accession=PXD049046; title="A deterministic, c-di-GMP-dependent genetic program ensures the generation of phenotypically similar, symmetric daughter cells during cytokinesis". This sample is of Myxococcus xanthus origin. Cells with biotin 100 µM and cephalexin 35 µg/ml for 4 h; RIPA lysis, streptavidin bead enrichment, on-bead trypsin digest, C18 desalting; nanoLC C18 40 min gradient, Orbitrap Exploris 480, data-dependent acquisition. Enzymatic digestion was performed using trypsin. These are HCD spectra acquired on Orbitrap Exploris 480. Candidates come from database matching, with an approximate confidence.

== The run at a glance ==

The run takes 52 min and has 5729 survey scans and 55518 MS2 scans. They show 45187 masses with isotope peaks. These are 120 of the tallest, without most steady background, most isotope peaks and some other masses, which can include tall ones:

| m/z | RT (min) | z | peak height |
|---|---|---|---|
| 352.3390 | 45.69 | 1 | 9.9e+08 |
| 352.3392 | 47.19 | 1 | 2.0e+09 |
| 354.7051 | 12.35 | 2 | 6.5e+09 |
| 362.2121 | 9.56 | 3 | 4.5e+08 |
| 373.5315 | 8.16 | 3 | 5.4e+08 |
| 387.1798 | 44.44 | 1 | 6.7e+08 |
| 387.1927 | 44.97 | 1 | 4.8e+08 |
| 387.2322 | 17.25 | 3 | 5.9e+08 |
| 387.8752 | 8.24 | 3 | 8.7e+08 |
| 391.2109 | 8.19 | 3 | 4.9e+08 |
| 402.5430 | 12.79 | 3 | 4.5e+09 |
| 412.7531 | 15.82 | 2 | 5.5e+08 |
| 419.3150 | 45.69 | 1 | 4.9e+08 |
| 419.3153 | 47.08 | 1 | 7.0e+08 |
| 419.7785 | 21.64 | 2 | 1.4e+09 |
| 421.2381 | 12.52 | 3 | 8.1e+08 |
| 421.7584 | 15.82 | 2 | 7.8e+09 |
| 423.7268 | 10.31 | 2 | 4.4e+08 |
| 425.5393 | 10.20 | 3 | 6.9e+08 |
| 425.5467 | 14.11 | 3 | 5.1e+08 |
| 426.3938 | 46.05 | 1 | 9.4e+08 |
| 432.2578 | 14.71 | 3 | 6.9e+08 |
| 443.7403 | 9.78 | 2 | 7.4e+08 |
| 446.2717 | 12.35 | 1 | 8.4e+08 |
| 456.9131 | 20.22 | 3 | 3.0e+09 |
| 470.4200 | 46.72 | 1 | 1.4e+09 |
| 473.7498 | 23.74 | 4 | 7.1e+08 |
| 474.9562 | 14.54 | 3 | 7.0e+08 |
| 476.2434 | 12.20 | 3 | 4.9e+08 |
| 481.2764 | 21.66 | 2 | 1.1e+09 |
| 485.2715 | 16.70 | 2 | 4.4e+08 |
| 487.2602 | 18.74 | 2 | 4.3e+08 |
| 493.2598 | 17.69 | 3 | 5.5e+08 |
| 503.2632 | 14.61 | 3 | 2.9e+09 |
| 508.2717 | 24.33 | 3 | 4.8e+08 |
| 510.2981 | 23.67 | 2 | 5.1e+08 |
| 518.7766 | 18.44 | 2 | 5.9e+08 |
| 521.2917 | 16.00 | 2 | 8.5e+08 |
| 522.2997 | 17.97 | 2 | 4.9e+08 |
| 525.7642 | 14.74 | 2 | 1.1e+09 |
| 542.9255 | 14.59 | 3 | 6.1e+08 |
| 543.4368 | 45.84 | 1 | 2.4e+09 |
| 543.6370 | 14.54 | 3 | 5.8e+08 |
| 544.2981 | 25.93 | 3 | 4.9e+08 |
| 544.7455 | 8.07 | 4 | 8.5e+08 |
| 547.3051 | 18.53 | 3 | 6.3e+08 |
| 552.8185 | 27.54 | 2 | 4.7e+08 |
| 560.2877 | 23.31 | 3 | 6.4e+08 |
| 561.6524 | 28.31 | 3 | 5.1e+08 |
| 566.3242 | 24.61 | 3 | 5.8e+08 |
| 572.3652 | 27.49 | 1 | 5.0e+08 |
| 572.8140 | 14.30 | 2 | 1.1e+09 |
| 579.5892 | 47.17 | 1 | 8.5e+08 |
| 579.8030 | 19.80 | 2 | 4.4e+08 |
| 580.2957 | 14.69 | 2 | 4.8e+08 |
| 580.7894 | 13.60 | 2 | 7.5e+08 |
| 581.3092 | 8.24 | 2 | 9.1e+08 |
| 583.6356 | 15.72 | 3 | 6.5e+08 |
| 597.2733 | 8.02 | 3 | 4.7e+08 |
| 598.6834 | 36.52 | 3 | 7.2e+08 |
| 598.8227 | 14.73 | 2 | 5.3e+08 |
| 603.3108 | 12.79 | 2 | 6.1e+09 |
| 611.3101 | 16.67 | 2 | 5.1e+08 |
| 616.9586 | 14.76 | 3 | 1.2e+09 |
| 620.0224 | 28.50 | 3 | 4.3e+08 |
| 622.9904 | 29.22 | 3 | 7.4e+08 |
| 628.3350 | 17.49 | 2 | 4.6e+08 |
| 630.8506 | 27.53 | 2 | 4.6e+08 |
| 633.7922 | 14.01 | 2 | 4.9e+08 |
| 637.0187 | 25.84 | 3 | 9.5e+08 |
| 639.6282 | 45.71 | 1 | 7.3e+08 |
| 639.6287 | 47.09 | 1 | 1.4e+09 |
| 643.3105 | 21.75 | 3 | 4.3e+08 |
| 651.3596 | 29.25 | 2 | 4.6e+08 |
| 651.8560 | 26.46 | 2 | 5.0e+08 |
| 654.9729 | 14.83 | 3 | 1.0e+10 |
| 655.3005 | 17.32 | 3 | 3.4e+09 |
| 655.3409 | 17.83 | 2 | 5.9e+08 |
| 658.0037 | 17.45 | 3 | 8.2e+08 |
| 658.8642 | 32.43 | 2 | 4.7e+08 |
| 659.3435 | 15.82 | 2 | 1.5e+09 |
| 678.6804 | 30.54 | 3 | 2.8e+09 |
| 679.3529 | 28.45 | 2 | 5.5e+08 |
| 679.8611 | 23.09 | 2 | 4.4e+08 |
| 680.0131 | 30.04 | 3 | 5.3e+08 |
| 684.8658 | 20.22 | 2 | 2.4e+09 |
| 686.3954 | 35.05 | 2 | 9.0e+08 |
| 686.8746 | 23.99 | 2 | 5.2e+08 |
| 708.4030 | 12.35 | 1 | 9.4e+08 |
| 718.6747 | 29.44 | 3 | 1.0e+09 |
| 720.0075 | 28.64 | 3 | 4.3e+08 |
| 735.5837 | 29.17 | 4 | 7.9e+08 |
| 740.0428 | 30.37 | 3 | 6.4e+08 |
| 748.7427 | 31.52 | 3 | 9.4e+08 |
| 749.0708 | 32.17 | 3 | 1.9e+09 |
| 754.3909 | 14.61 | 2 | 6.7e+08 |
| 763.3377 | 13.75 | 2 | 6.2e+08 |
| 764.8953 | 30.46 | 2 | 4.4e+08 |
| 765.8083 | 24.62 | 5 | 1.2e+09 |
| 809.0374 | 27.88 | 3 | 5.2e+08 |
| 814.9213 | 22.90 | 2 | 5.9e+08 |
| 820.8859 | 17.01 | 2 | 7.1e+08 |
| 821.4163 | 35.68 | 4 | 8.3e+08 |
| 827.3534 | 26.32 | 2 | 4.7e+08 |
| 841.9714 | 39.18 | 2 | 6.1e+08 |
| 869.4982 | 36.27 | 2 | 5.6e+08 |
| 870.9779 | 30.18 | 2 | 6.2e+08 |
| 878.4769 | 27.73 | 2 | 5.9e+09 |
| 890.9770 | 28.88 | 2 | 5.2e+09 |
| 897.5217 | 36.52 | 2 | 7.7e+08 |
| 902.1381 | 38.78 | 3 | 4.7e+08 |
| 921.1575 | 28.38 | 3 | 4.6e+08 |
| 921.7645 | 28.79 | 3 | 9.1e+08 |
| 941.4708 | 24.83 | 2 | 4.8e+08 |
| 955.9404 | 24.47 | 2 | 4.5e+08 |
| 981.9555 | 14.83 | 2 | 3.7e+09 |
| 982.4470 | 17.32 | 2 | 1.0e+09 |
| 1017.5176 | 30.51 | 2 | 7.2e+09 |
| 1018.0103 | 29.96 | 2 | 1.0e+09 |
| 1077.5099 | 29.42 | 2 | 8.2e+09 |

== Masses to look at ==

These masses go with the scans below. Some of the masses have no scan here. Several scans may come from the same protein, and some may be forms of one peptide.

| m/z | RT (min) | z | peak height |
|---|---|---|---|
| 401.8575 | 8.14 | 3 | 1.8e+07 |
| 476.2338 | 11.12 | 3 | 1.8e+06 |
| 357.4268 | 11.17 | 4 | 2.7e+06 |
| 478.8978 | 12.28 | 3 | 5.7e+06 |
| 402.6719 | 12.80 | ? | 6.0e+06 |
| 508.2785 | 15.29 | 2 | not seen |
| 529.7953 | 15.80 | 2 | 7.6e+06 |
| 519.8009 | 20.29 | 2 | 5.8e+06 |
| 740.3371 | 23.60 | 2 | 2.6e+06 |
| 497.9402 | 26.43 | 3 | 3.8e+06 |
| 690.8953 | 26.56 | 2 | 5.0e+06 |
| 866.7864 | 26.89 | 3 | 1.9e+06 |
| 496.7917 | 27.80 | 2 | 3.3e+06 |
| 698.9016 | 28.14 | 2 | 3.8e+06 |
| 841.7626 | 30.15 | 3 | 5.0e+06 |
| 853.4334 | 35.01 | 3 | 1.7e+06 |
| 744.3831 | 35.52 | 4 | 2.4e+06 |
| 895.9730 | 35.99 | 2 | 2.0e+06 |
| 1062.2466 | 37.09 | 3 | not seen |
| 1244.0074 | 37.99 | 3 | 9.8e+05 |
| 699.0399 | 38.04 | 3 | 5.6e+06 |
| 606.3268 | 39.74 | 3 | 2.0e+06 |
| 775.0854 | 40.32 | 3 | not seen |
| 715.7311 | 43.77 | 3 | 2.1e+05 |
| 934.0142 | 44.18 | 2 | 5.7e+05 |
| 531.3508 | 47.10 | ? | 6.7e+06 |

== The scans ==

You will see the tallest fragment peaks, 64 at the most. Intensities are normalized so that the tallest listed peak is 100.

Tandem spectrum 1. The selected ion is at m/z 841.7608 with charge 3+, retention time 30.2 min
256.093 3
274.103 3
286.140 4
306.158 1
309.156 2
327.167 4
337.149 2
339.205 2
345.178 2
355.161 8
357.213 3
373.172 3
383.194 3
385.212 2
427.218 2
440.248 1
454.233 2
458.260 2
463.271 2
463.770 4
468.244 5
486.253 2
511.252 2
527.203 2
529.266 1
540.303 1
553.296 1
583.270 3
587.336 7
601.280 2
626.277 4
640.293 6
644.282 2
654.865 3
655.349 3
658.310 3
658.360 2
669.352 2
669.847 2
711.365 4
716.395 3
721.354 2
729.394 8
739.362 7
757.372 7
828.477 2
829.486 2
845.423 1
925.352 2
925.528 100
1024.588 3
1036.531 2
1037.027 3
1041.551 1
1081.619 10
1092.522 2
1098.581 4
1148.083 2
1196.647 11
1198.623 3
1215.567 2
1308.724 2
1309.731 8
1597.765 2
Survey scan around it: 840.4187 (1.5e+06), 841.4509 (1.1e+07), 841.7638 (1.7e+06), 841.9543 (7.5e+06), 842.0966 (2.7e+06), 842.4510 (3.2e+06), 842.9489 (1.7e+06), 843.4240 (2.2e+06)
Fragment ions:
- y6, 716.395
- y7 +I, 829.486
- y8^2+ +P, 463.770
- y9 +D, 1041.551
- y10 +G, 1098.581
- y12 +PL, 1308.724
- y12^2+, 654.865
- y22^2+, 1148.083
- b3 +DIG, 286.140
- b12, 1215.567
- b16, 1597.765
Sequences that fit:
#1 DIGYIEAHGTGTPLGDPIEVEALR (probable, 90%)
From: Polyketide synthase (MXAN_4527, Q1D3S8)
Likely co-fragmented peptide: EGSVLDGVPVAAPALMR, charge 2, m/z 841.46; its peaks: b3 274.103, y2 306.158, b4 373.172, y5 587.336, b6 601.280, b7 658.310, b8 757.372, y8 828.477, y9 925.528, y11 1081.619, y12 1196.647, y13 1309.731

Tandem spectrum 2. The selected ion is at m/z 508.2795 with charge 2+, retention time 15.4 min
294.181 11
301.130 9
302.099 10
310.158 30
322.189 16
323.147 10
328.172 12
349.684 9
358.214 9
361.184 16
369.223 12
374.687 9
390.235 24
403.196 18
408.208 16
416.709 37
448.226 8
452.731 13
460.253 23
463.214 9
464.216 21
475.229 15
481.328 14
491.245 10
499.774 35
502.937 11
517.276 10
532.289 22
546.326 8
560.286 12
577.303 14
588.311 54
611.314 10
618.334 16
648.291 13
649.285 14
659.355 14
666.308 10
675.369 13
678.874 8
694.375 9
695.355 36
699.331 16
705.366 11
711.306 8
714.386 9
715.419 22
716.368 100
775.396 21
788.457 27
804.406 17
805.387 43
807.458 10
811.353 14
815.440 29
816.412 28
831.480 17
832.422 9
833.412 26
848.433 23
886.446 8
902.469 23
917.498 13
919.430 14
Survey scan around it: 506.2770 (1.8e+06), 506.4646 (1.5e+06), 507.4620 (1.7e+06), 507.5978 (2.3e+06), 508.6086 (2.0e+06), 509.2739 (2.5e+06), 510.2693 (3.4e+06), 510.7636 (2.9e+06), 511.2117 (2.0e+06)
Fragment ions:
- y3 +DAR, 361.184
- y4 +N, 475.229
- y5 +I, 588.311
- y6 +A, 659.355
- y7 +G, 716.368
- y8 +V, 815.440
- y9 +S, 902.469
- y7-NH3, 699.331
- y7-H2O^2+, 349.684
- p-NH3^2+, 499.774
Sequences that fit:
#1 LSVGAINDAR (confident, 99%)
From: Polyketide synthase (MXAN_4527, Q1D3S8)

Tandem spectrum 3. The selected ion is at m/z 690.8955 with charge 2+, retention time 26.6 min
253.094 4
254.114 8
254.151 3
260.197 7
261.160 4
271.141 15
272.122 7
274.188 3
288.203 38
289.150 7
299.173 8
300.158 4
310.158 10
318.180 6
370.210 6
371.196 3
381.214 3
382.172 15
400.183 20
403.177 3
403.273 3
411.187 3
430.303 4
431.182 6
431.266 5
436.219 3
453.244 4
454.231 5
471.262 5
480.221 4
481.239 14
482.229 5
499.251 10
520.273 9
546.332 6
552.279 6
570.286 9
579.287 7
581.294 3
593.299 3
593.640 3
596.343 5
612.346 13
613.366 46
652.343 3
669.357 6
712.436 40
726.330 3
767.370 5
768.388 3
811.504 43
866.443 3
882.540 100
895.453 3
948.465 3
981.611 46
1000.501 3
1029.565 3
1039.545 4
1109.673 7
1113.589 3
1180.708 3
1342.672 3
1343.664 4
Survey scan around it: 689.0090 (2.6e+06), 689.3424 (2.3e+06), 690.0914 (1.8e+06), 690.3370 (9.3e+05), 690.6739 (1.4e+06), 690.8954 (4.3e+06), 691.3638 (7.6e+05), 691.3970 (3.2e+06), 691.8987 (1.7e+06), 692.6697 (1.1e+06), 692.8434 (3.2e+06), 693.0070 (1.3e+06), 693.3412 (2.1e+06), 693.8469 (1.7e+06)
Fragment ions:
- y2 +LR, 288.203
- y5 +PLD, 613.366
- y6 +V, 712.436
- y7 +V, 811.504
- y8 +A, 882.540
- y9 +V, 981.611
- y10 +Q, 1109.673
- y11 +A, 1180.708
- b3 +EAA, 272.122
- b4 +Q, 400.183
- b5 +V, 499.251
- b6 +A, 570.286
- b7 +V, 669.357
- y5-NH3, 596.343
- y10-H2O^2+, 546.332
- b3-H2O, 254.114
- b4-H2O, 382.172
- b5-H2O, 481.239
- b5-NH3, 482.229
- b6-H2O, 552.279
- int AAQ, 271.141
- int AQV, 299.173
- int AAQV, 370.210
Sequences that fit:
#1 EAAQVAVVPLDLR (confident, 99%)
From: Polyketide synthase (MXAN_4527, Q1D3S8)

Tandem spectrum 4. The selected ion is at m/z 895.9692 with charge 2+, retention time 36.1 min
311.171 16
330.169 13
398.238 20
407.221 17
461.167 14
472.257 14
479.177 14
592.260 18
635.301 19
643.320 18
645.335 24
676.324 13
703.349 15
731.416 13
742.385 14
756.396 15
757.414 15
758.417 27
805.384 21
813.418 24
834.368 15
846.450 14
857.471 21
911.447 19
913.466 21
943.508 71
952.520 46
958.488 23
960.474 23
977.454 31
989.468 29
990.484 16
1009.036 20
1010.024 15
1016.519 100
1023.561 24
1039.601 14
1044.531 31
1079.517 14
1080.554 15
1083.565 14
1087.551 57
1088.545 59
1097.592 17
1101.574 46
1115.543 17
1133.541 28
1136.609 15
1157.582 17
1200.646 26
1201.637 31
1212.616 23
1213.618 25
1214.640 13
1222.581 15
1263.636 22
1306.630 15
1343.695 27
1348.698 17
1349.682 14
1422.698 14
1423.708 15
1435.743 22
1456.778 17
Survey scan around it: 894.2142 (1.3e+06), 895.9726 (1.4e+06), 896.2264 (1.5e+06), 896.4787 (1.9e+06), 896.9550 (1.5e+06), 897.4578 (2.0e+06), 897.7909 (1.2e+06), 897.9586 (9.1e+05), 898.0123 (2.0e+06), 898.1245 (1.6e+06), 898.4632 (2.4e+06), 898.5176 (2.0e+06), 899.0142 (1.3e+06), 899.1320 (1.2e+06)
Fragment ions:
- y5, 635.301
- y6 +K[Biotin], 989.468
- y7 +V, 1088.545
- y8 +I, 1201.637
- y9 +F, 1348.698
- y10 +S, 1435.743
Sequences that fit:
#1 EILSFIVK[Biotin]ETETR (possible, 40%)
From: LexA repressor (lexA, Q1D406), if the peptide is right

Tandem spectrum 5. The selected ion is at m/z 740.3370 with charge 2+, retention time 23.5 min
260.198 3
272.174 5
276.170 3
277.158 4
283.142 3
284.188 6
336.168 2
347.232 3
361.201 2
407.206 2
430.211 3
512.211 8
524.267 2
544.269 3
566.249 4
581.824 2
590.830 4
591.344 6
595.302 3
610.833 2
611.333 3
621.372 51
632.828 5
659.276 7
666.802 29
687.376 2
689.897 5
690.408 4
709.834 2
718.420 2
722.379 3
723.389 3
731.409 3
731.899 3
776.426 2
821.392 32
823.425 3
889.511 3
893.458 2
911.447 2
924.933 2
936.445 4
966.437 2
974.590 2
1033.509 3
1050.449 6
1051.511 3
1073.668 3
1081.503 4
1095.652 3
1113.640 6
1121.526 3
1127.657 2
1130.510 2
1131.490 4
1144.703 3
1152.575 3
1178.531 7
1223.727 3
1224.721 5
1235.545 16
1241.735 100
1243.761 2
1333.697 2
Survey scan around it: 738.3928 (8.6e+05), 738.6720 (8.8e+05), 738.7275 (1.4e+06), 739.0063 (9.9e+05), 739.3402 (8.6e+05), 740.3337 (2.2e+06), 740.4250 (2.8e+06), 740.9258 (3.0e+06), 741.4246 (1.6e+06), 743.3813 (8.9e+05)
Fragment ions:
- y2 +WR, 361.201
- y3 +Y, 524.267
- y4 +A, 595.302
- y6 +PE, 821.392
- y8 +ND, 1050.449
- y10 +GA, 1178.531
- y11 +G, 1235.545
- y12^2+ +P, 666.802
- b5, 430.211
- b7 +ND, 659.276
- int PGGA, 283.142
- int PGGAND, 512.211
Sequences that fit:
#1 FPGGANDPEAYWR (confident, 99%)
From: Polyketide synthase (MXAN_4527, Q1D3S8)
Likely co-fragmented peptide: THPAVNRLPFSLK, charge 2, m/z 740.42; its peaks: y2 260.198, b3 336.168, y3 347.232, b4 407.206, y11 1241.735

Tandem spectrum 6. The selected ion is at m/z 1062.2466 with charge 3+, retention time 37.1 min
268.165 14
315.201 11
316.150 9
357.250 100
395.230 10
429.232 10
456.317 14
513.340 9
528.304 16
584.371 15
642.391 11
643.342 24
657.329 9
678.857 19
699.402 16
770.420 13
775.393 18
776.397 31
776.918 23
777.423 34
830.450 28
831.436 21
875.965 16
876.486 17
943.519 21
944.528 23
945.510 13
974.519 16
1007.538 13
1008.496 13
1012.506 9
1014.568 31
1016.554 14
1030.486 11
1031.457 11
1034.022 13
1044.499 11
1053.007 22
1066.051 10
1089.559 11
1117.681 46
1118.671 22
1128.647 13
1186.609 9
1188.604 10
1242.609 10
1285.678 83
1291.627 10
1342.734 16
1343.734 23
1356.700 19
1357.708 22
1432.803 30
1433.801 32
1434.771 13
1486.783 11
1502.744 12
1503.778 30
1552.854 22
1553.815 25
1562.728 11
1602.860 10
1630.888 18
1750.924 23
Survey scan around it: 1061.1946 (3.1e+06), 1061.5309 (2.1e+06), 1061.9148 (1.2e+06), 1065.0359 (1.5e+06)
Fragment ions:
- y9, 974.519
- y10 +D, 1089.559
- y11 +V, 1188.604
- y12 +P, 1285.678
- y12^2+, 643.342
- y13 +A, 1356.700
- y13^2+, 678.857
- y15 +PV, 1552.854
- y15^2+, 776.918
- y17 +PT, 1750.924
- y17^2+, 875.965
- b11, 1117.681
- b14 +PSM, 1432.803
- b16 +PT, 1630.888
- int PVA, 268.165
- int PTPV, 395.230
- y15^2+ 13C, 777.423
- y13 13C, 1357.708
- b14 13C, 1433.801
Sequences that fit:
#1 APRPLLEVLGAPSMPTPVAPVDGSETLAQLR as its M+2 isotope (probable, 90%)
From: Polyketide synthase (MXAN_4527, Q1D3S8)

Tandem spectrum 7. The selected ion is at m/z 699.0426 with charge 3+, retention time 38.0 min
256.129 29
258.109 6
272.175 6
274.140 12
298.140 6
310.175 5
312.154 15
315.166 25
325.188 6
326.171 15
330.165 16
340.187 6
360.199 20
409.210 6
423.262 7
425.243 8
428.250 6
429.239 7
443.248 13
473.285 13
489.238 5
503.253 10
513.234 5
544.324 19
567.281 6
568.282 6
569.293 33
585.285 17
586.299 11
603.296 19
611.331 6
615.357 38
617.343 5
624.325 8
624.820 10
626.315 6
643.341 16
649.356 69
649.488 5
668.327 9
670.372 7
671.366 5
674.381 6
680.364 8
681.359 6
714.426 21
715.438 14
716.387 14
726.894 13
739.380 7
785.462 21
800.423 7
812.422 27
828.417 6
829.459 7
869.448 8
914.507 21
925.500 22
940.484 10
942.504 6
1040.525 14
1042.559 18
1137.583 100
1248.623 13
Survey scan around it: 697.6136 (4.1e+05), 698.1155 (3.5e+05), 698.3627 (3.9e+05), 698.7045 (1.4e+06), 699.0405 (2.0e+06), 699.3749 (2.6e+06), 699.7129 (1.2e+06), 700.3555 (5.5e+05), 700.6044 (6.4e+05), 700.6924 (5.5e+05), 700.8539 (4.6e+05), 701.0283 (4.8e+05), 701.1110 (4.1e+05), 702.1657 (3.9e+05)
Fragment ions:
- y3 +GQR, 360.199
- y4 +L, 473.285
- y5 +A, 544.324
- y6 +A, 615.357
- y7 +V, 714.426
- y8 +A, 785.462
- y9 +E, 914.507
- y10 +Q, 1042.559
- y14^2+, 726.894
- b3 +SQV, 315.166
- b4 +L, 428.250
- b7 +SGA, 643.341
- b10 +PEA, 940.484
- b3-NH3, 298.140
- b7-NH3, 626.315
- int PEALQE, 668.327
Sequences that fit:
#1 SQVLSGAPEALQEAVAALGQR (confident, 99%)
From: Polyketide synthase (MXAN_4527, Q1D3S8)
Likely co-fragmented peptide: SSVLDTILQPDLYPELYK, charge 3, m/z 698.71; its peaks: b3 274.140, y2 310.175, y3 423.262, b6 603.296, y5 649.356, b7 716.387, y6 812.422, y7 925.500, y8 1040.525, y9 1137.583

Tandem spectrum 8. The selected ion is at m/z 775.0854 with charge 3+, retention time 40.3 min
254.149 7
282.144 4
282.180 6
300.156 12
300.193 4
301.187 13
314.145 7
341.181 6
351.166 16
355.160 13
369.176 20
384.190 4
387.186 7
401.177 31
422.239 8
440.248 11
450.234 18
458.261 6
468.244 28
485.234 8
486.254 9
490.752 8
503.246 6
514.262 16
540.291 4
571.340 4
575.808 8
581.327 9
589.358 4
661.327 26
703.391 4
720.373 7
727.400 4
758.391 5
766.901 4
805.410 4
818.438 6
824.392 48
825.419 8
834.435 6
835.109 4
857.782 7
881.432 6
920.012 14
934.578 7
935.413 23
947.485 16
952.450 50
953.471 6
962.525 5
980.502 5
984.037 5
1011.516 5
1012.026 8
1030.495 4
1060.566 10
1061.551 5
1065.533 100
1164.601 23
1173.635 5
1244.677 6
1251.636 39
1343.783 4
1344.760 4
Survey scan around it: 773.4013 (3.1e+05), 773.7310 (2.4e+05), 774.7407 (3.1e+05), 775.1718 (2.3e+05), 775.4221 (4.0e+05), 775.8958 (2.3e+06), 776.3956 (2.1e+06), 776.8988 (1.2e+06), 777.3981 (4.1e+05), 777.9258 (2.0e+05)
Fragment ions:
- y7, 818.438
- y8 +E, 947.485
- y9 +I, 1060.566
- y10 +L, 1173.635
- y11 +A, 1244.677
- y17^2+, 920.012
- y18^2+ +Q, 984.037
- b5, 485.234
- b9, 881.432
- b10 +V, 980.502
- b11-H2O, 1061.551
Sequences that fit:
#1 TPSAQPGEIVVALIEDEATVKR (probable, 90%)
From: LexA repressor (lexA, Q1D406)

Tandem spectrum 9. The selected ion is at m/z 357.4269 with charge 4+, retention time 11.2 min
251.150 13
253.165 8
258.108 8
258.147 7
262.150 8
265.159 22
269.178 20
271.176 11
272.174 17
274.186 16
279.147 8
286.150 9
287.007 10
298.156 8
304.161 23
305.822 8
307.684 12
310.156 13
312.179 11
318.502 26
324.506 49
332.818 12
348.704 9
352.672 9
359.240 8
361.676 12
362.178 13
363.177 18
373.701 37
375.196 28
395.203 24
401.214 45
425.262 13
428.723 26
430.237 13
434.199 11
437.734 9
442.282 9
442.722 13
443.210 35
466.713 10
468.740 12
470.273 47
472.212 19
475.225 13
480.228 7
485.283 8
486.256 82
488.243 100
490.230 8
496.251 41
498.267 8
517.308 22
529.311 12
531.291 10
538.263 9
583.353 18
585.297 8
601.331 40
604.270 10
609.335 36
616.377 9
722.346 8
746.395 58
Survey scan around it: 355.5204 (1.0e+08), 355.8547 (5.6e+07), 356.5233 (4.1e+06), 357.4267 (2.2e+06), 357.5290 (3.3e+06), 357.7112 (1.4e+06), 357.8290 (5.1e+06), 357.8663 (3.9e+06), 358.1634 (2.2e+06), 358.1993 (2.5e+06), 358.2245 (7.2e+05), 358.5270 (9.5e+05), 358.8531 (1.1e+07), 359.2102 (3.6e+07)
Fragment ions:
- y2 +ER, 304.161
- y3 +P, 401.214
- y6^2+ +HGQ, 362.178
- y8^2+ +PE, 475.225
- b5^2+, 352.672
- y2-H2O, 286.150
- y8-NH3^2+, 466.713
- b4-H2O^2+, 279.147
Sequences that fit:
#1 YWKPEHGQPER (probable, 90%)
From: Immunity MXAN-0049 protein domain-containing protein (MXAN_0484, Q1DF19)
Likely co-fragmented peptide: VPQHLTYGR, charge 3, m/z 357.53; its peaks: y3 395.203, y4 496.251, y5 609.335, y6 746.395

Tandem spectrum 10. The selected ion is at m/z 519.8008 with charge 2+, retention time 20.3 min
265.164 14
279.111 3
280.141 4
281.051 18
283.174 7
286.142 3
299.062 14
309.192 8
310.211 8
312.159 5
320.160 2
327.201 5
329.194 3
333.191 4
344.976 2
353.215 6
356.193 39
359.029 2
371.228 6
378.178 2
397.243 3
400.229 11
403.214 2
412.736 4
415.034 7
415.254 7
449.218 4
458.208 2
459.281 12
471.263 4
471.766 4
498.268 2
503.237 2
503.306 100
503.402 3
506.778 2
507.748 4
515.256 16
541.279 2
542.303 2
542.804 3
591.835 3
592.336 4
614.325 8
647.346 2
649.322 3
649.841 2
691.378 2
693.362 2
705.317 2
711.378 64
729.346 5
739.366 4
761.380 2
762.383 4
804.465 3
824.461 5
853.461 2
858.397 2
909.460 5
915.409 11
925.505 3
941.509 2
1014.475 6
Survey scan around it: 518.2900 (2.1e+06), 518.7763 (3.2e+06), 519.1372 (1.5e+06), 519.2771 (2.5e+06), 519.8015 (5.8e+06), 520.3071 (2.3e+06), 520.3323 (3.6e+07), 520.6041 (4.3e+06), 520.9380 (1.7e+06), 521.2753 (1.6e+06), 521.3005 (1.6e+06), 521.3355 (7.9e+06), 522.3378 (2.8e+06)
Fragment ions:
- y3 +PGR, 329.194
- y4 +A, 400.229
- y5 +D, 515.256
- y6 +V, 614.325
- y7 +P, 711.378
- y7^2+, 356.193
- y8 +I, 824.461
- y8^2+, 412.736
- y9 +T, 925.505
- y7-H2O, 693.362
- b3-H2O, 310.211
- int VDA, 286.142
Sequences that fit:
#1 LTIPVDAPGR (confident, 99%)
From: Immunity MXAN-0049 protein domain-containing protein (MXAN_0484, Q1DF19)
Likely co-fragmented peptide: ILYGVVGEGMGHATR, charge 3, m/z 520.60; its peaks: y5 541.279, y7 729.346, y9 915.409, y10 1014.475

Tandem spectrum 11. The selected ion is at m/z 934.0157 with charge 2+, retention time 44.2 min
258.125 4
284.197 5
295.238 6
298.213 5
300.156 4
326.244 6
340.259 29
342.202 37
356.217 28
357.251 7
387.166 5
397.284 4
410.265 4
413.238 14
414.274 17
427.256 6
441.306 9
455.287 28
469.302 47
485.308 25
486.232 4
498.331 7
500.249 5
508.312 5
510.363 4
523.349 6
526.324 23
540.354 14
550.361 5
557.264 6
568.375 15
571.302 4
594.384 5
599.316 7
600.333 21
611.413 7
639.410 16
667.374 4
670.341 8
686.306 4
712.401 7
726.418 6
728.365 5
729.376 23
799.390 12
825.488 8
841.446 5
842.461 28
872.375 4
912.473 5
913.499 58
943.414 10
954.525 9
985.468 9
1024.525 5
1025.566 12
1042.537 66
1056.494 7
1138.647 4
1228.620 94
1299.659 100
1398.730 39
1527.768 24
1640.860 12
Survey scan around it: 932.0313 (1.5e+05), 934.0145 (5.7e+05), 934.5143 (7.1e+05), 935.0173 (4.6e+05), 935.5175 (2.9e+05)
Fragment ions:
- y3 +LPK, 357.251
- y4 +G, 414.274
- y5 +A, 485.308
- y6 +D, 600.333
- y7 +E, 729.376
- y8 +L, 842.461
- y9 +A, 913.499
- y10 +E, 1042.537
- y11 +W, 1228.620
- y12 +A, 1299.659
- y13 +V, 1398.730
- y14 +E, 1527.768
- y15 +L, 1640.860
- b3 +LLL, 340.259
- b4 +E, 469.302
- b5 +V, 568.375
- b6 +A, 639.410
- b7 +W, 825.488
- b8 +E, 954.525
- b9 +A, 1025.566
- b10 +L, 1138.647
- y10-H2O, 1024.525
- b5-H2O, 550.361
- a4, 441.306
- a6, 611.413
- int AW, 258.125
- int EVA, 300.156
- int LEV, 342.202
- int LLE, 356.217
- int AWE, 387.166
- int LEVA, 413.238
- int LLEV, 455.287
- int EVAW, 486.232
- int WEAL, 500.249
Sequences that fit:
#1 LLLEVAWEALEDAGLPK (confident, 99%)
From: Polyketide synthase (MXAN_4527, Q1D3S8)

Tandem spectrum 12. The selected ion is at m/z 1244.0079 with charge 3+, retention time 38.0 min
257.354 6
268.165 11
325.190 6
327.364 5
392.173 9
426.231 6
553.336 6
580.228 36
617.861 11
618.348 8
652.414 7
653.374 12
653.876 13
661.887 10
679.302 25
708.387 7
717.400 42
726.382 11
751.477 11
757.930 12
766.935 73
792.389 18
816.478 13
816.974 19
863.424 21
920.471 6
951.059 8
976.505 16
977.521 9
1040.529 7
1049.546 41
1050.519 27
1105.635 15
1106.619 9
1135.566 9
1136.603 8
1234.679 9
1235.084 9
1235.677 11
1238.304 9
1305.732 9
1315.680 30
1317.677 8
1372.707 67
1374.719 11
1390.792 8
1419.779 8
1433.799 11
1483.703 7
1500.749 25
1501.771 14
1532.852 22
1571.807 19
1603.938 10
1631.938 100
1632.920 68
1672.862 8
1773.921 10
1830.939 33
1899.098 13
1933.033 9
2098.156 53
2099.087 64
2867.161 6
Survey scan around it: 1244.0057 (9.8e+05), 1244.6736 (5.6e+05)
Fragment ions:
- y3 +GC[Carbamidomethyl]R, 392.173
- y5 +GM, 580.228
- y6 +V, 679.302
- y7 +I, 792.389
- y8 +A, 863.424
- y9 +L, 976.505
- y12 +PEL, 1315.680
- y13 +G, 1372.707
- y14 +Q, 1500.749
- y15 +A, 1571.807
- y16 +T, 1672.862
- y17 +T, 1773.921
- y18 +G, 1830.939
- y21^2+ +PAV, 1049.546
- b5, 553.336
- b6 +V, 652.414
- b7 +V, 751.477
- b8 +K[Biotin], 1105.635
- b9 +E, 1234.679
- b9^2+, 617.861
- b10 +A, 1305.732
- b10^2+, 653.374
- b11 +Q, 1433.799
- b11^2+, 717.400
- b12 +V, 1532.852
- b12^2+, 766.935
- b13 +V, 1631.938
- b13^2+, 816.478
- b16 +PAV, 1899.098
- y21-H2O^2+, 1040.529
- b11-H2O^2+, 708.387
- b12-H2O^2+, 757.930
- b20-NH3^2+, 1106.619
- a13, 1603.938
- int VPA, 268.165
- b10^2+ 13C, 653.876
- b13^2+ 13C, 816.974
- b9 13C, 1235.677
Sequences that fit:
#1 VTVRPVVK[Biotin]EAQVVPAVGTTAQGPELLAIVGMGC[Carbamidomethyl]R as its M+1 isotope (probable, 90%)
From: Polyketide synthase (MXAN_4527, Q1D3S8)

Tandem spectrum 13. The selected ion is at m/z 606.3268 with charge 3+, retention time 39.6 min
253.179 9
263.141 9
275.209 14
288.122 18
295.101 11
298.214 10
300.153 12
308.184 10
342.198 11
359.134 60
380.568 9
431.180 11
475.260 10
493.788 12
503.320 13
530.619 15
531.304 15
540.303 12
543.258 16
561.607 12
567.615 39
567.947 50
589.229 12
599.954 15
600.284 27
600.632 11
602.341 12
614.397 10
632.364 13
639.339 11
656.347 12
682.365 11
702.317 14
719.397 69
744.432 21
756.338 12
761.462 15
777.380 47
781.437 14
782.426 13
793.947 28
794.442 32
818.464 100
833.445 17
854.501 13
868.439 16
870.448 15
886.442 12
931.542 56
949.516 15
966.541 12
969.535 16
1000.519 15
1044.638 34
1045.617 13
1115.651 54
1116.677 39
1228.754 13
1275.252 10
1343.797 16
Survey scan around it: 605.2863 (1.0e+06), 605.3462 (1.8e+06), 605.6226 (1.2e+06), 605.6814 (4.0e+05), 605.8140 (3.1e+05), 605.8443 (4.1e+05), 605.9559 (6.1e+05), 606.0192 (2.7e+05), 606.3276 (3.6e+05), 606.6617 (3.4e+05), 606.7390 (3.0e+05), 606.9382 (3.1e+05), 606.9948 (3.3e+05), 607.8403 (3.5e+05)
Fragment ions:
- y2 +KK, 275.209
- y4 +DI, 503.320
- y5 +E, 632.364
- y6 +S, 719.397
- y7 +V, 818.464
- y8 +I, 931.542
- y9 +L, 1044.638
- y11 +IA, 1228.754
- y12 +D, 1343.797
- y14^2+ +GW, 793.947
- b3 +TEG, 288.122
- b5 +WD, 589.229
- b6 +I, 702.317
- b8 +AL, 886.442
- int IAL, 298.214
- int GWD, 359.134
- int VSED, 431.180
- y14^2+ 13C, 794.442
Sequences that fit:
#1 TEGWDIALIVSEDIKK (confident, 99%)
From: Immunity MXAN-0049 protein domain-containing protein (MXAN_0484, Q1DF19)

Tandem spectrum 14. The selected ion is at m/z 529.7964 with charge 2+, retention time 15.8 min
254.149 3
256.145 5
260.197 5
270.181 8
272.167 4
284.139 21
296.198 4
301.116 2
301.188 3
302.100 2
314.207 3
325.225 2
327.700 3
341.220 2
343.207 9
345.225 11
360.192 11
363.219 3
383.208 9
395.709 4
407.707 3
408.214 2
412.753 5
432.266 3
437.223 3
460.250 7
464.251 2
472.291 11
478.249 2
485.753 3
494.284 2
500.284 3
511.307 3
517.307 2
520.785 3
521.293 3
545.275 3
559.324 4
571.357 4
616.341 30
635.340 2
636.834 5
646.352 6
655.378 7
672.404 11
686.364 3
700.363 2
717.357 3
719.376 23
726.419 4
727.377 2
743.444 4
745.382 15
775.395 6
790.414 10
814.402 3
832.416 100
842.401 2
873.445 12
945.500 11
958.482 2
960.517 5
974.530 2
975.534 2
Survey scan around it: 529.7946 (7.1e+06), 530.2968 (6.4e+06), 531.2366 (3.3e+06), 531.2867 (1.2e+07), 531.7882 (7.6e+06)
Fragment ions:
- y3 +AVR, 345.225
- y4 +D, 460.250
- y5 +V, 559.324
- y6 +G, 616.341
- y7 +E, 745.382
- y8 +S, 832.416
- y9 +L, 945.500
- b3 +LLS, 314.207
- y7-H2O, 727.377
- y8-H2O, 814.402
- y8-H2O^2+, 407.707
- y9-H2O^2+, 464.251
- b3-H2O, 296.198
- p-H2O^2+, 520.785
Sequences that fit:
#1 LLSEGVDAVR (confident, 99%)
From: Polyketide synthase (MXAN_4527, Q1D3S8)
Likely co-fragmented peptide: VGIAPM[Oxidation]GAVTK, charge 2, m/z 530.30; its peaks: b3 270.181, b4 341.220, y7 719.376, y8 790.414, y10 960.517

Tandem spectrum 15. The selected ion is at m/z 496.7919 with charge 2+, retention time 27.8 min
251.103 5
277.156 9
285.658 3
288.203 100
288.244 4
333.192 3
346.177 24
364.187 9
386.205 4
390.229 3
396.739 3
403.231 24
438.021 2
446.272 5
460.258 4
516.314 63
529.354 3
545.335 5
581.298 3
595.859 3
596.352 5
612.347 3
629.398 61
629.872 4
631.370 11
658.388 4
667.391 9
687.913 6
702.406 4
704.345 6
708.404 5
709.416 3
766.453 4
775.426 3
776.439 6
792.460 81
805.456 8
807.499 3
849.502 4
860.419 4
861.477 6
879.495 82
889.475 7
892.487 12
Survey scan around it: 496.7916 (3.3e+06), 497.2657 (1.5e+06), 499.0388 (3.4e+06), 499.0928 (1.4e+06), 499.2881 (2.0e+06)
Fragment ions:
- y2 +LR, 288.203
- y3 +D, 403.231
- y4 +L, 516.314
- y5 +L, 629.398
- y6 +Y, 792.460
- y6^2+, 396.739
- y7 +S, 879.495
- b3 +LSY, 364.187
- y3-NH3, 386.205
- y7-H2O, 861.477
- b3-H2O, 346.177
- int SY, 251.103
- int YL, 277.156
Sequences that fit:
#1 LSYLLDLR (confident, 99%)
From: Polyketide synthase (MXAN_4527, Q1D3S8)

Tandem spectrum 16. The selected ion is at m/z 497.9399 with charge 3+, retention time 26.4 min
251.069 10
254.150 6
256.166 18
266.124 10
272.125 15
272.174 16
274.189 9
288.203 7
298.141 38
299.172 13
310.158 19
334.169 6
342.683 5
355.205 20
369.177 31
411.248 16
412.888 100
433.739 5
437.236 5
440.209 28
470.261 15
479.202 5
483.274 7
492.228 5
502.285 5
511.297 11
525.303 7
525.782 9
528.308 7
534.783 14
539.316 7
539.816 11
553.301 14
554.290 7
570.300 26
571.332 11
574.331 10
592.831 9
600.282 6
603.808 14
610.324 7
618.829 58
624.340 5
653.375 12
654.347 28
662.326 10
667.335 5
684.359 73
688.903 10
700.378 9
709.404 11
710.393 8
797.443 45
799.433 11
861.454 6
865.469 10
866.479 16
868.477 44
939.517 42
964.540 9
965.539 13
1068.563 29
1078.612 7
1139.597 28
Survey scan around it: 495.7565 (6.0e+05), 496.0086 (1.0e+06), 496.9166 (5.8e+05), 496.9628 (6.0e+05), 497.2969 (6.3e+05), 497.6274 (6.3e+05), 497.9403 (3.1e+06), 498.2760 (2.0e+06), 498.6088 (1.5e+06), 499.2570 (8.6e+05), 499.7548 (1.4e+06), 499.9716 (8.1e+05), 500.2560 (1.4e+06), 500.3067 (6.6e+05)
Fragment ions:
- y2 +VR, 274.189
- y3 +H, 411.248
- y5 +WS, 684.359
- y5^2+, 342.683
- y6 +L, 797.443
- y7 +A, 868.477
- y8 +A, 939.517
- y8^2+, 470.261
- y9 +E, 1068.563
- y9^2+, 534.783
- y10 +A, 1139.597
- y10^2+, 570.300
- y11^2+ +P, 618.829
- y11^3+, 412.888
- y12^2+ +A, 654.347
- b3 +ALA, 256.166
- b6 +PAE, 553.301
- b7 +A, 624.340
- y5-NH3, 667.335
- y5-NH3^2+, 334.169
- y9-H2O^2+, 525.782
- a6, 525.303
- int AEA, 272.125
- int PAE, 298.141
- int APAE, 369.177
Sequences that fit:
#1 ALAPAEAALWSHVR (confident, 99%)
From: Polyketide synthase (MXAN_4527, Q1D3S8)

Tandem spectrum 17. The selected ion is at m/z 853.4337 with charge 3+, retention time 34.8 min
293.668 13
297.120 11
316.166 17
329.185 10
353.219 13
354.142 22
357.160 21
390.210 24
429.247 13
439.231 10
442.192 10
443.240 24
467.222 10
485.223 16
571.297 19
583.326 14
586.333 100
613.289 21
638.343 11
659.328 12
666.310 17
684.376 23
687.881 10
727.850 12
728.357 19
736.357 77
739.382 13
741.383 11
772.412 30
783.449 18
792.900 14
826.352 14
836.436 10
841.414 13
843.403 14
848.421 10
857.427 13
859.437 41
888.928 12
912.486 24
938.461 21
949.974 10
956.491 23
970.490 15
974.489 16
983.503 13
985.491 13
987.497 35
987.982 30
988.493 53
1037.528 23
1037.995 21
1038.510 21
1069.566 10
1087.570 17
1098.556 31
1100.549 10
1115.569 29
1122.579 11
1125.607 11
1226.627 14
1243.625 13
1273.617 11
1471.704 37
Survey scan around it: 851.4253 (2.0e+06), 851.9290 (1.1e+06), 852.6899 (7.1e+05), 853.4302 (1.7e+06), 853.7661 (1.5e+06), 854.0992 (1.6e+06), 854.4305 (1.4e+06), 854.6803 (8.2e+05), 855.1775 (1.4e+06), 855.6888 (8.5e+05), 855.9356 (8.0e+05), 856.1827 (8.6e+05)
Fragment ions:
- y3 +SQR, 390.210
- y5 +PV, 586.333
- y5^2+, 293.668
- y6 +W, 772.412
- y7 +S, 859.437
- y8 +Q, 987.497
- y9 +Q, 1115.569
- y10 +Q, 1243.625
- y12 +PM, 1471.704
- y12^2+, 736.357
- y13^2+ +I, 792.900
- b6, 659.328
- b9 +PFA, 974.489
- b10 +I, 1087.570
- y8-NH3, 970.490
- y12-NH3^2+, 727.850
- b9-H2O, 956.491
- b10-H2O, 1069.566
- int PFA, 316.166
- int PMQ, 357.160
- int PFAI, 429.247
- y12-NH3^2+ 13C, 728.357
Sequences that fit:
#1 ISIEDTPFAIPMQQQSWPVSQR (probable, 90%)
From: Polyketide synthase (MXAN_4527, Q1D3S8)
Likely co-fragmented peptide: GLTVTFPSEQVTAQWEVLQGGGPR, charge 3, m/z 853.10; its peaks: y5 443.240, y6 571.297, y7 684.376, y8 783.449, y9 912.486, y11 1226.627

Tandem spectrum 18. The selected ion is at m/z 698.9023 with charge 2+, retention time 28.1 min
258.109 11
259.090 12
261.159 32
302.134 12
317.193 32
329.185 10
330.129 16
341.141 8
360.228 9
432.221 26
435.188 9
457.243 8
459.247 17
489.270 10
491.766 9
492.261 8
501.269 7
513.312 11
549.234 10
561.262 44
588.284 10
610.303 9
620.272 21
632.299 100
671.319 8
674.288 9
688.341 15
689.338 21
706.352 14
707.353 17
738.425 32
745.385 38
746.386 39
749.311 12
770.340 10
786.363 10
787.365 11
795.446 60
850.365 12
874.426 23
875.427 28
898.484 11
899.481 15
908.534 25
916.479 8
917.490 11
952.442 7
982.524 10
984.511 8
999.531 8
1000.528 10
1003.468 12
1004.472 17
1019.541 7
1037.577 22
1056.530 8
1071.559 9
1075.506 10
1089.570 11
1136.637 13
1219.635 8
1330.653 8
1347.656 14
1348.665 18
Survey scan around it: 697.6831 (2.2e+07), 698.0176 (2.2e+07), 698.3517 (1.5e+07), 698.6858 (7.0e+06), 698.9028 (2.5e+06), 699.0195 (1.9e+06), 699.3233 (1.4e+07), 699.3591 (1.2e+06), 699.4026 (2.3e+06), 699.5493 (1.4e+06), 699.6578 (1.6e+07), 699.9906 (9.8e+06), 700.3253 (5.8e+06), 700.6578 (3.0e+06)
Fragment ions:
- y5, 513.312
- y7 +PQ, 738.425
- y8 +G, 795.446
- y9 +L, 908.534
- y10 +E, 1037.577
- y11 +V, 1136.637
- b2 +LF, 261.159
- b3 +V, 360.228
- b4 +E, 489.270
Sequences that fit:
#1 LFVELGPQPALGR (confident, 99%)
From: Polyketide synthase (MXAN_4527, Q1D3S8)

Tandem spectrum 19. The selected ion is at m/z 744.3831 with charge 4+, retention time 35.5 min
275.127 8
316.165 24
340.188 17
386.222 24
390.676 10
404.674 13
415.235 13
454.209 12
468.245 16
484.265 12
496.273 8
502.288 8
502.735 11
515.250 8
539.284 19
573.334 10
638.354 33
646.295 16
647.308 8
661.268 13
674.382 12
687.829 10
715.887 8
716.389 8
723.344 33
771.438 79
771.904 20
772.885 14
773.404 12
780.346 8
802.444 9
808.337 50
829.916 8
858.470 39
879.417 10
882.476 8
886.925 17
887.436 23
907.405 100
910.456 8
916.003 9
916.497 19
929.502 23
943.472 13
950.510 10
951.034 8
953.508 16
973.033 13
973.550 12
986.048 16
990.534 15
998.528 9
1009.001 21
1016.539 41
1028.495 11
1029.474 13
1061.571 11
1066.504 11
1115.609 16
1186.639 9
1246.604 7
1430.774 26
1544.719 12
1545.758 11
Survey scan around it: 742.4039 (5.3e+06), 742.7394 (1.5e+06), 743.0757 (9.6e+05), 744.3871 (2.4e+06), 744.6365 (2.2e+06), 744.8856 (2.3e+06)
Fragment ions:
- y5, 573.334
- y6 +T, 674.382
- y7 +P, 771.438
- y7^2+, 386.222
- y8 +S, 858.470
- y9 +A, 929.502
- y10 +S, 1016.539
- y11 +V, 1115.609
- y12 +A, 1186.639
- y14 +PF, 1430.774
- y14^2+, 715.887
- y19^2+, 986.048
- b2 +HH, 275.127
- b6, 661.268
- b7 +F, 808.337
- b7^2+, 404.674
- b8 +V, 907.405
- b8^2+, 454.209
- b9^2+ +P, 502.735
- b11 +LE, 1246.604
- b12^2+ +Q, 687.829
- b13^2+ +A, 723.344
- b14^2+ +V, 772.885
- y10-H2O, 998.528
- a7, 780.346
- a8, 879.417
- int PFA, 316.165
- int PLE, 340.188
- int AVPF, 415.235
- int PLEQ, 468.245
- int PLEQA, 539.284
- int PLEQAV, 638.354
- y14^2+ 13C, 716.389
Sequences that fit:
#1 HHAEEGFVPLEQAVPFAVSASPTALVDR (confident, 99%)
From: Cytokinin riboside 5'-monophosphate phosphoribohydrolase (MXAN_4631, Q1D3H6)

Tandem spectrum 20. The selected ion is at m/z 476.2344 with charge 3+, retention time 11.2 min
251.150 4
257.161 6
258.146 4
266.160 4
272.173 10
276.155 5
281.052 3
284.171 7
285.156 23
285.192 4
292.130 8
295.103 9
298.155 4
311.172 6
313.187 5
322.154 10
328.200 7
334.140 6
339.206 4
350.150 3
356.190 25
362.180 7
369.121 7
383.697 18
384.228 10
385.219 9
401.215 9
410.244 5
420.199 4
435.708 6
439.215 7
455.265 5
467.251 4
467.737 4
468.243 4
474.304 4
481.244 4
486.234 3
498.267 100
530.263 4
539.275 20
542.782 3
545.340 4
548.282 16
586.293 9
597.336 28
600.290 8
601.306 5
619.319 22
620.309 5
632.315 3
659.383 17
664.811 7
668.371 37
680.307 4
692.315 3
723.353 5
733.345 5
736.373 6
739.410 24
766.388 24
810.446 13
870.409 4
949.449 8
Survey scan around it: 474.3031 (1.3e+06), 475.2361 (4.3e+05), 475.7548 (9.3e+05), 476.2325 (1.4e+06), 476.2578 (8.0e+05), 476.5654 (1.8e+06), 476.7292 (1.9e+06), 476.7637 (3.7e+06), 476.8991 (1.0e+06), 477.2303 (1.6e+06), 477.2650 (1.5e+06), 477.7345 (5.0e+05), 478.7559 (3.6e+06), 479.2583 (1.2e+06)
Fragment ions:
- y3 +PER, 401.215
- y5 +GQ, 586.293
- y6 +H, 723.353
- y6^2+, 362.180
- y8 +PE, 949.449
- y9^2+ +K, 539.275
- y10^2+ +W, 632.315
- b2 +YW, 350.150
- a2, 322.154
Sequences that fit:
#1 YWKPEHGQPER (probable, 90%)
From: Immunity MXAN-0049 protein domain-containing protein (MXAN_0484, Q1DF19)
Likely co-fragmented peptide: AAAAAVPPER, charge 2, m/z 476.76; its peaks: b4 285.156, b5 356.190, y4 498.267, y5 597.336, y6 668.371, y7 739.410, y8 810.446

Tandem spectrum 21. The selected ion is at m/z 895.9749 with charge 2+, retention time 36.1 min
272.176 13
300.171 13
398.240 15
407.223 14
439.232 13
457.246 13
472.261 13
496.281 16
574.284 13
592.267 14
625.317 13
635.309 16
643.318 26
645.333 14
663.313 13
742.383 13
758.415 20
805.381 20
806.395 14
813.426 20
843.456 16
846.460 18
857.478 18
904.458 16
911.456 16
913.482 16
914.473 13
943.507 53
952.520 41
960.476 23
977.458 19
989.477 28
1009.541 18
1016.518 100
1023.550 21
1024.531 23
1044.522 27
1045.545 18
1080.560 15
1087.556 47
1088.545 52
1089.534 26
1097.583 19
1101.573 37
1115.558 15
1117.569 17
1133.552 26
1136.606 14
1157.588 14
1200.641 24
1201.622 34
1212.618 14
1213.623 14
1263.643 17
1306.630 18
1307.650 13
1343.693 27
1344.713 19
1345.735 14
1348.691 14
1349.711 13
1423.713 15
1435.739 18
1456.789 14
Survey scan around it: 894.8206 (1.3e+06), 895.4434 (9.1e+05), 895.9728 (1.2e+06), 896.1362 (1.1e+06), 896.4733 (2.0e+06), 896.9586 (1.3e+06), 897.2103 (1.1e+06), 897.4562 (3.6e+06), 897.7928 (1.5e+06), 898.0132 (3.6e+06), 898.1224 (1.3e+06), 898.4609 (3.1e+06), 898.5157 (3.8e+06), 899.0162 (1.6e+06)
Fragment ions:
- y5, 635.309
- y6 +K[Biotin], 989.477
- y7 +V, 1088.545
- y8 +I, 1201.622
- y9 +F, 1348.691
- y10 +S, 1435.739
Sequences that fit:
#1 EILSFIVK[Biotin]ETETR (possible, 40%)
From: LexA repressor (lexA, Q1D406), if the peptide is right

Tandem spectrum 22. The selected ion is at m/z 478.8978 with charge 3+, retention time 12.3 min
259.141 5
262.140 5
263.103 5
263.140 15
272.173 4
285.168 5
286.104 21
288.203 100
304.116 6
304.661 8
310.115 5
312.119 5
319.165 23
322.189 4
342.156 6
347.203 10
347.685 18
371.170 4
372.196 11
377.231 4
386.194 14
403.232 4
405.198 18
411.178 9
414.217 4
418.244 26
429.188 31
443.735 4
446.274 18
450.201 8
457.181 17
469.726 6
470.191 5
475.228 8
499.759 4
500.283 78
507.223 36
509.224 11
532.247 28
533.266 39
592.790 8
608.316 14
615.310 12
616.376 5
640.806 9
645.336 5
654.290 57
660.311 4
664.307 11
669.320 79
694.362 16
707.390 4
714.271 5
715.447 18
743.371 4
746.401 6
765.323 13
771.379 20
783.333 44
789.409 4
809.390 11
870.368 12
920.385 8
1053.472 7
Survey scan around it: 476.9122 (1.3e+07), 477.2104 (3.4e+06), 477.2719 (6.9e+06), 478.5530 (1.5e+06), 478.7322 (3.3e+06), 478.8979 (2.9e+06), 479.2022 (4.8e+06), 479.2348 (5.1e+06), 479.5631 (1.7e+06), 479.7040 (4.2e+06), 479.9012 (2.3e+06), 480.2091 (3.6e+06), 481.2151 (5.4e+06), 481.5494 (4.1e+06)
Fragment ions:
- y3 +ATR, 347.203
- y4 +A, 418.244
- y5 +D, 533.266
- y6 +M, 664.307
- y9 +PEY, 1053.472
- y11^2+ +AR, 640.806
- y12^2+ +G, 669.320
- b6, 608.316
- b6^2+, 304.661
- b7 +Y, 771.379
- b7^2+, 386.194
- b9^2+ +MD, 509.224
- y2-NH3, 259.141
- y8-NH3^2+, 470.191
- y12-H2O^2+, 660.311
- int GAR, 285.168
Sequences that fit:
#1 PGARPEYMDAATR (confident, 99%)
From: Cytokinin riboside 5'-monophosphate phosphoribohydrolase (MXAN_4631, Q1D3H6)

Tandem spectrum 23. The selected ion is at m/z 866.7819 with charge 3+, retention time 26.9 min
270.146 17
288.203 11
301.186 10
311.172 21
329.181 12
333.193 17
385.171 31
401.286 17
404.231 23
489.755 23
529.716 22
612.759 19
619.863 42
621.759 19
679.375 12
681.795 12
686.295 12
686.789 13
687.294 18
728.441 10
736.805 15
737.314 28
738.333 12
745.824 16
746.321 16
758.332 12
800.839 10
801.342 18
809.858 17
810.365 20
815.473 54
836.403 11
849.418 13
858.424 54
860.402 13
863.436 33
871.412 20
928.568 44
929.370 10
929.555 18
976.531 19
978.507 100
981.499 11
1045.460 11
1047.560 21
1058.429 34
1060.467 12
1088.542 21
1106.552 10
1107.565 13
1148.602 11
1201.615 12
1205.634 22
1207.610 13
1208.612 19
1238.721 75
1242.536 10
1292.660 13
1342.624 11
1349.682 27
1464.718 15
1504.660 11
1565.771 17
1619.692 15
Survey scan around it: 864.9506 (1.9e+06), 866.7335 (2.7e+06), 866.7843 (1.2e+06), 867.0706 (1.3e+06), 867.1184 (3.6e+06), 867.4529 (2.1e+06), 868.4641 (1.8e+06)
Fragment ions:
- y2 +IR, 288.203
- y3 +L, 401.286
- y6 +QQA, 728.441
- y7 +S, 815.473
- y11, 1238.721
- y11^2+, 619.863
- b4, 329.181
- b12, 1045.460
- b4-H2O, 311.172
- b15-H2O, 1342.624
- a4, 301.186
Sequences that fit:
#1 ASAVNQDGGSTGLTTPNVLSQQALIR (probable, 90%)
From: Polyketide synthase (MXAN_4527, Q1D3S8)

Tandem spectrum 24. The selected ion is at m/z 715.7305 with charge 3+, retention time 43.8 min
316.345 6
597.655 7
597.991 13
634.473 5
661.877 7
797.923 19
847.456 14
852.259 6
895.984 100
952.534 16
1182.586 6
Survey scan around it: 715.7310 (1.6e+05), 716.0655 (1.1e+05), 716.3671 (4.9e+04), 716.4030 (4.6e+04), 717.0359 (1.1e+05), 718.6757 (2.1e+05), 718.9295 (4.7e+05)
Fragment ions:
- y14^2+, 797.923
- y15^2+ +V, 847.456
- y16^2+ +P, 895.984
- y17^2+ +L, 952.534
Sequences that fit:
#1 AAVLPVSADIAFALVNDFRR (possible, 60%)
From: Polyketide cyclase (MXAN_6187, Q1CZ55), if the peptide is right

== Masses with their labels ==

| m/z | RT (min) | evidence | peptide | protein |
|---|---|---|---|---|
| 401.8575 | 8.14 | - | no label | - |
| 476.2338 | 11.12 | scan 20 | YWKPEHGQPER | Immunity MXAN-0049 protein domain-containing protein (Q1DF19) |
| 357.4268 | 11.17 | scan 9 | YWKPEHGQPER | Immunity MXAN-0049 protein domain-containing protein (Q1DF19) |
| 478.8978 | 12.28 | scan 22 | PGARPEYMDAATR | Cytokinin riboside 5'-monophosphate phosphoribohydrolase (Q1D3H6) |
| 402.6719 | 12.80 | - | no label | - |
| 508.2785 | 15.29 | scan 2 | LSVGAINDAR | Polyketide synthase (Q1D3S8) |
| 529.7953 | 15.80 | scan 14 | LLSEGVDAVR | Polyketide synthase (Q1D3S8) |
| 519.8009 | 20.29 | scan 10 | LTIPVDAPGR | Immunity MXAN-0049 protein domain-containing protein (Q1DF19) |
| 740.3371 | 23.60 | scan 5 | FPGGANDPEAYWR | Polyketide synthase (Q1D3S8) |
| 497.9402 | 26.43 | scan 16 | ALAPAEAALWSHVR | Polyketide synthase (Q1D3S8) |
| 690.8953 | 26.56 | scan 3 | EAAQVAVVPLDLR | Polyketide synthase (Q1D3S8) |
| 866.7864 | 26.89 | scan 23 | ASAVNQDGGSTGLTTPNVLSQQALIR | Polyketide synthase (Q1D3S8) |
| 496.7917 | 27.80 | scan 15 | LSYLLDLR | Polyketide synthase (Q1D3S8) |
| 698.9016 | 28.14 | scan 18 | LFVELGPQPALGR | Polyketide synthase (Q1D3S8) |
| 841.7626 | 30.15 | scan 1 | DIGYIEAHGTGTPLGDPIEVEALR | Polyketide synthase (Q1D3S8) |
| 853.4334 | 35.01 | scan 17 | ISIEDTPFAIPMQQQSWPVSQR | Polyketide synthase (Q1D3S8) |
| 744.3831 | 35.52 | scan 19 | HHAEEGFVPLEQAVPFAVSASPTALVDR | Cytokinin riboside 5'-monophosphate phosphoribohydrolase (Q1D3H6) |
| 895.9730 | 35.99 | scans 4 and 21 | EILSFIVK[Biotin]ETETR (only a guess) | lexA, if the peptide is right |
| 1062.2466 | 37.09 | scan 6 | APRPLLEVLGAPSMPTPVAPVDGSETLAQLR as its M+2 isotope | Polyketide synthase (Q1D3S8) |
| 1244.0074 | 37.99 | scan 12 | VTVRPVVK[Biotin]EAQVVPAVGTTAQGPELLAIVGMGC[Carbamidomethyl]R as its M+1 isotope | Polyketide synthase (Q1D3S8) |
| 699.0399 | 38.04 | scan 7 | SQVLSGAPEALQEAVAALGQR | Polyketide synthase (Q1D3S8) |
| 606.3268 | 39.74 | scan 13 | TEGWDIALIVSEDIKK | Immunity MXAN-0049 protein domain-containing protein (Q1DF19) |
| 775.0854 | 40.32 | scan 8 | TPSAQPGEIVVALIEDEATVKR | lexA |
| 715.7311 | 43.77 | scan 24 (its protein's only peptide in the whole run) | AAVLPVSADIAFALVNDFRR (uncertain) | Polyketide cyclase (Q1CZ55), if the peptide is right (rests on one peptide) |
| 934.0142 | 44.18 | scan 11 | LLLEVAWEALEDAGLPK | Polyketide synthase (Q1D3S8) |
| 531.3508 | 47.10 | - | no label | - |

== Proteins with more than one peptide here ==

- Scans 1, 2, 3, 5, 6, 7, 11, 12, 14, 15, 16, 17, 18 and 23: 14 peptides of Polyketide synthase (MXAN_4527, Q1D3S8). These scans cover residues 721-741, 1159-1172, 1680-1692, 1823-1879, 1931-1947, 1994-2001, 2102-2127, 2139-2162, 2221-2242, 2520-2529, 2634-2646 and 3230-3260 of its 5182 residues.
- Scans 9, 10, 13 and 20: 3 peptides of Immunity MXAN-0049 protein domain-containing protein (MXAN_0484, Q1DF19). These scans cover residues 48-57, 124-134 and 159-174 of its 189 residues.
- Scans 19 and 22: 2 peptides of Cytokinin riboside 5'-monophosphate phosphoribohydrolase (MXAN_4631, Q1D3H6). These scans cover residues 14-26 and 150-177 of its 197 residues.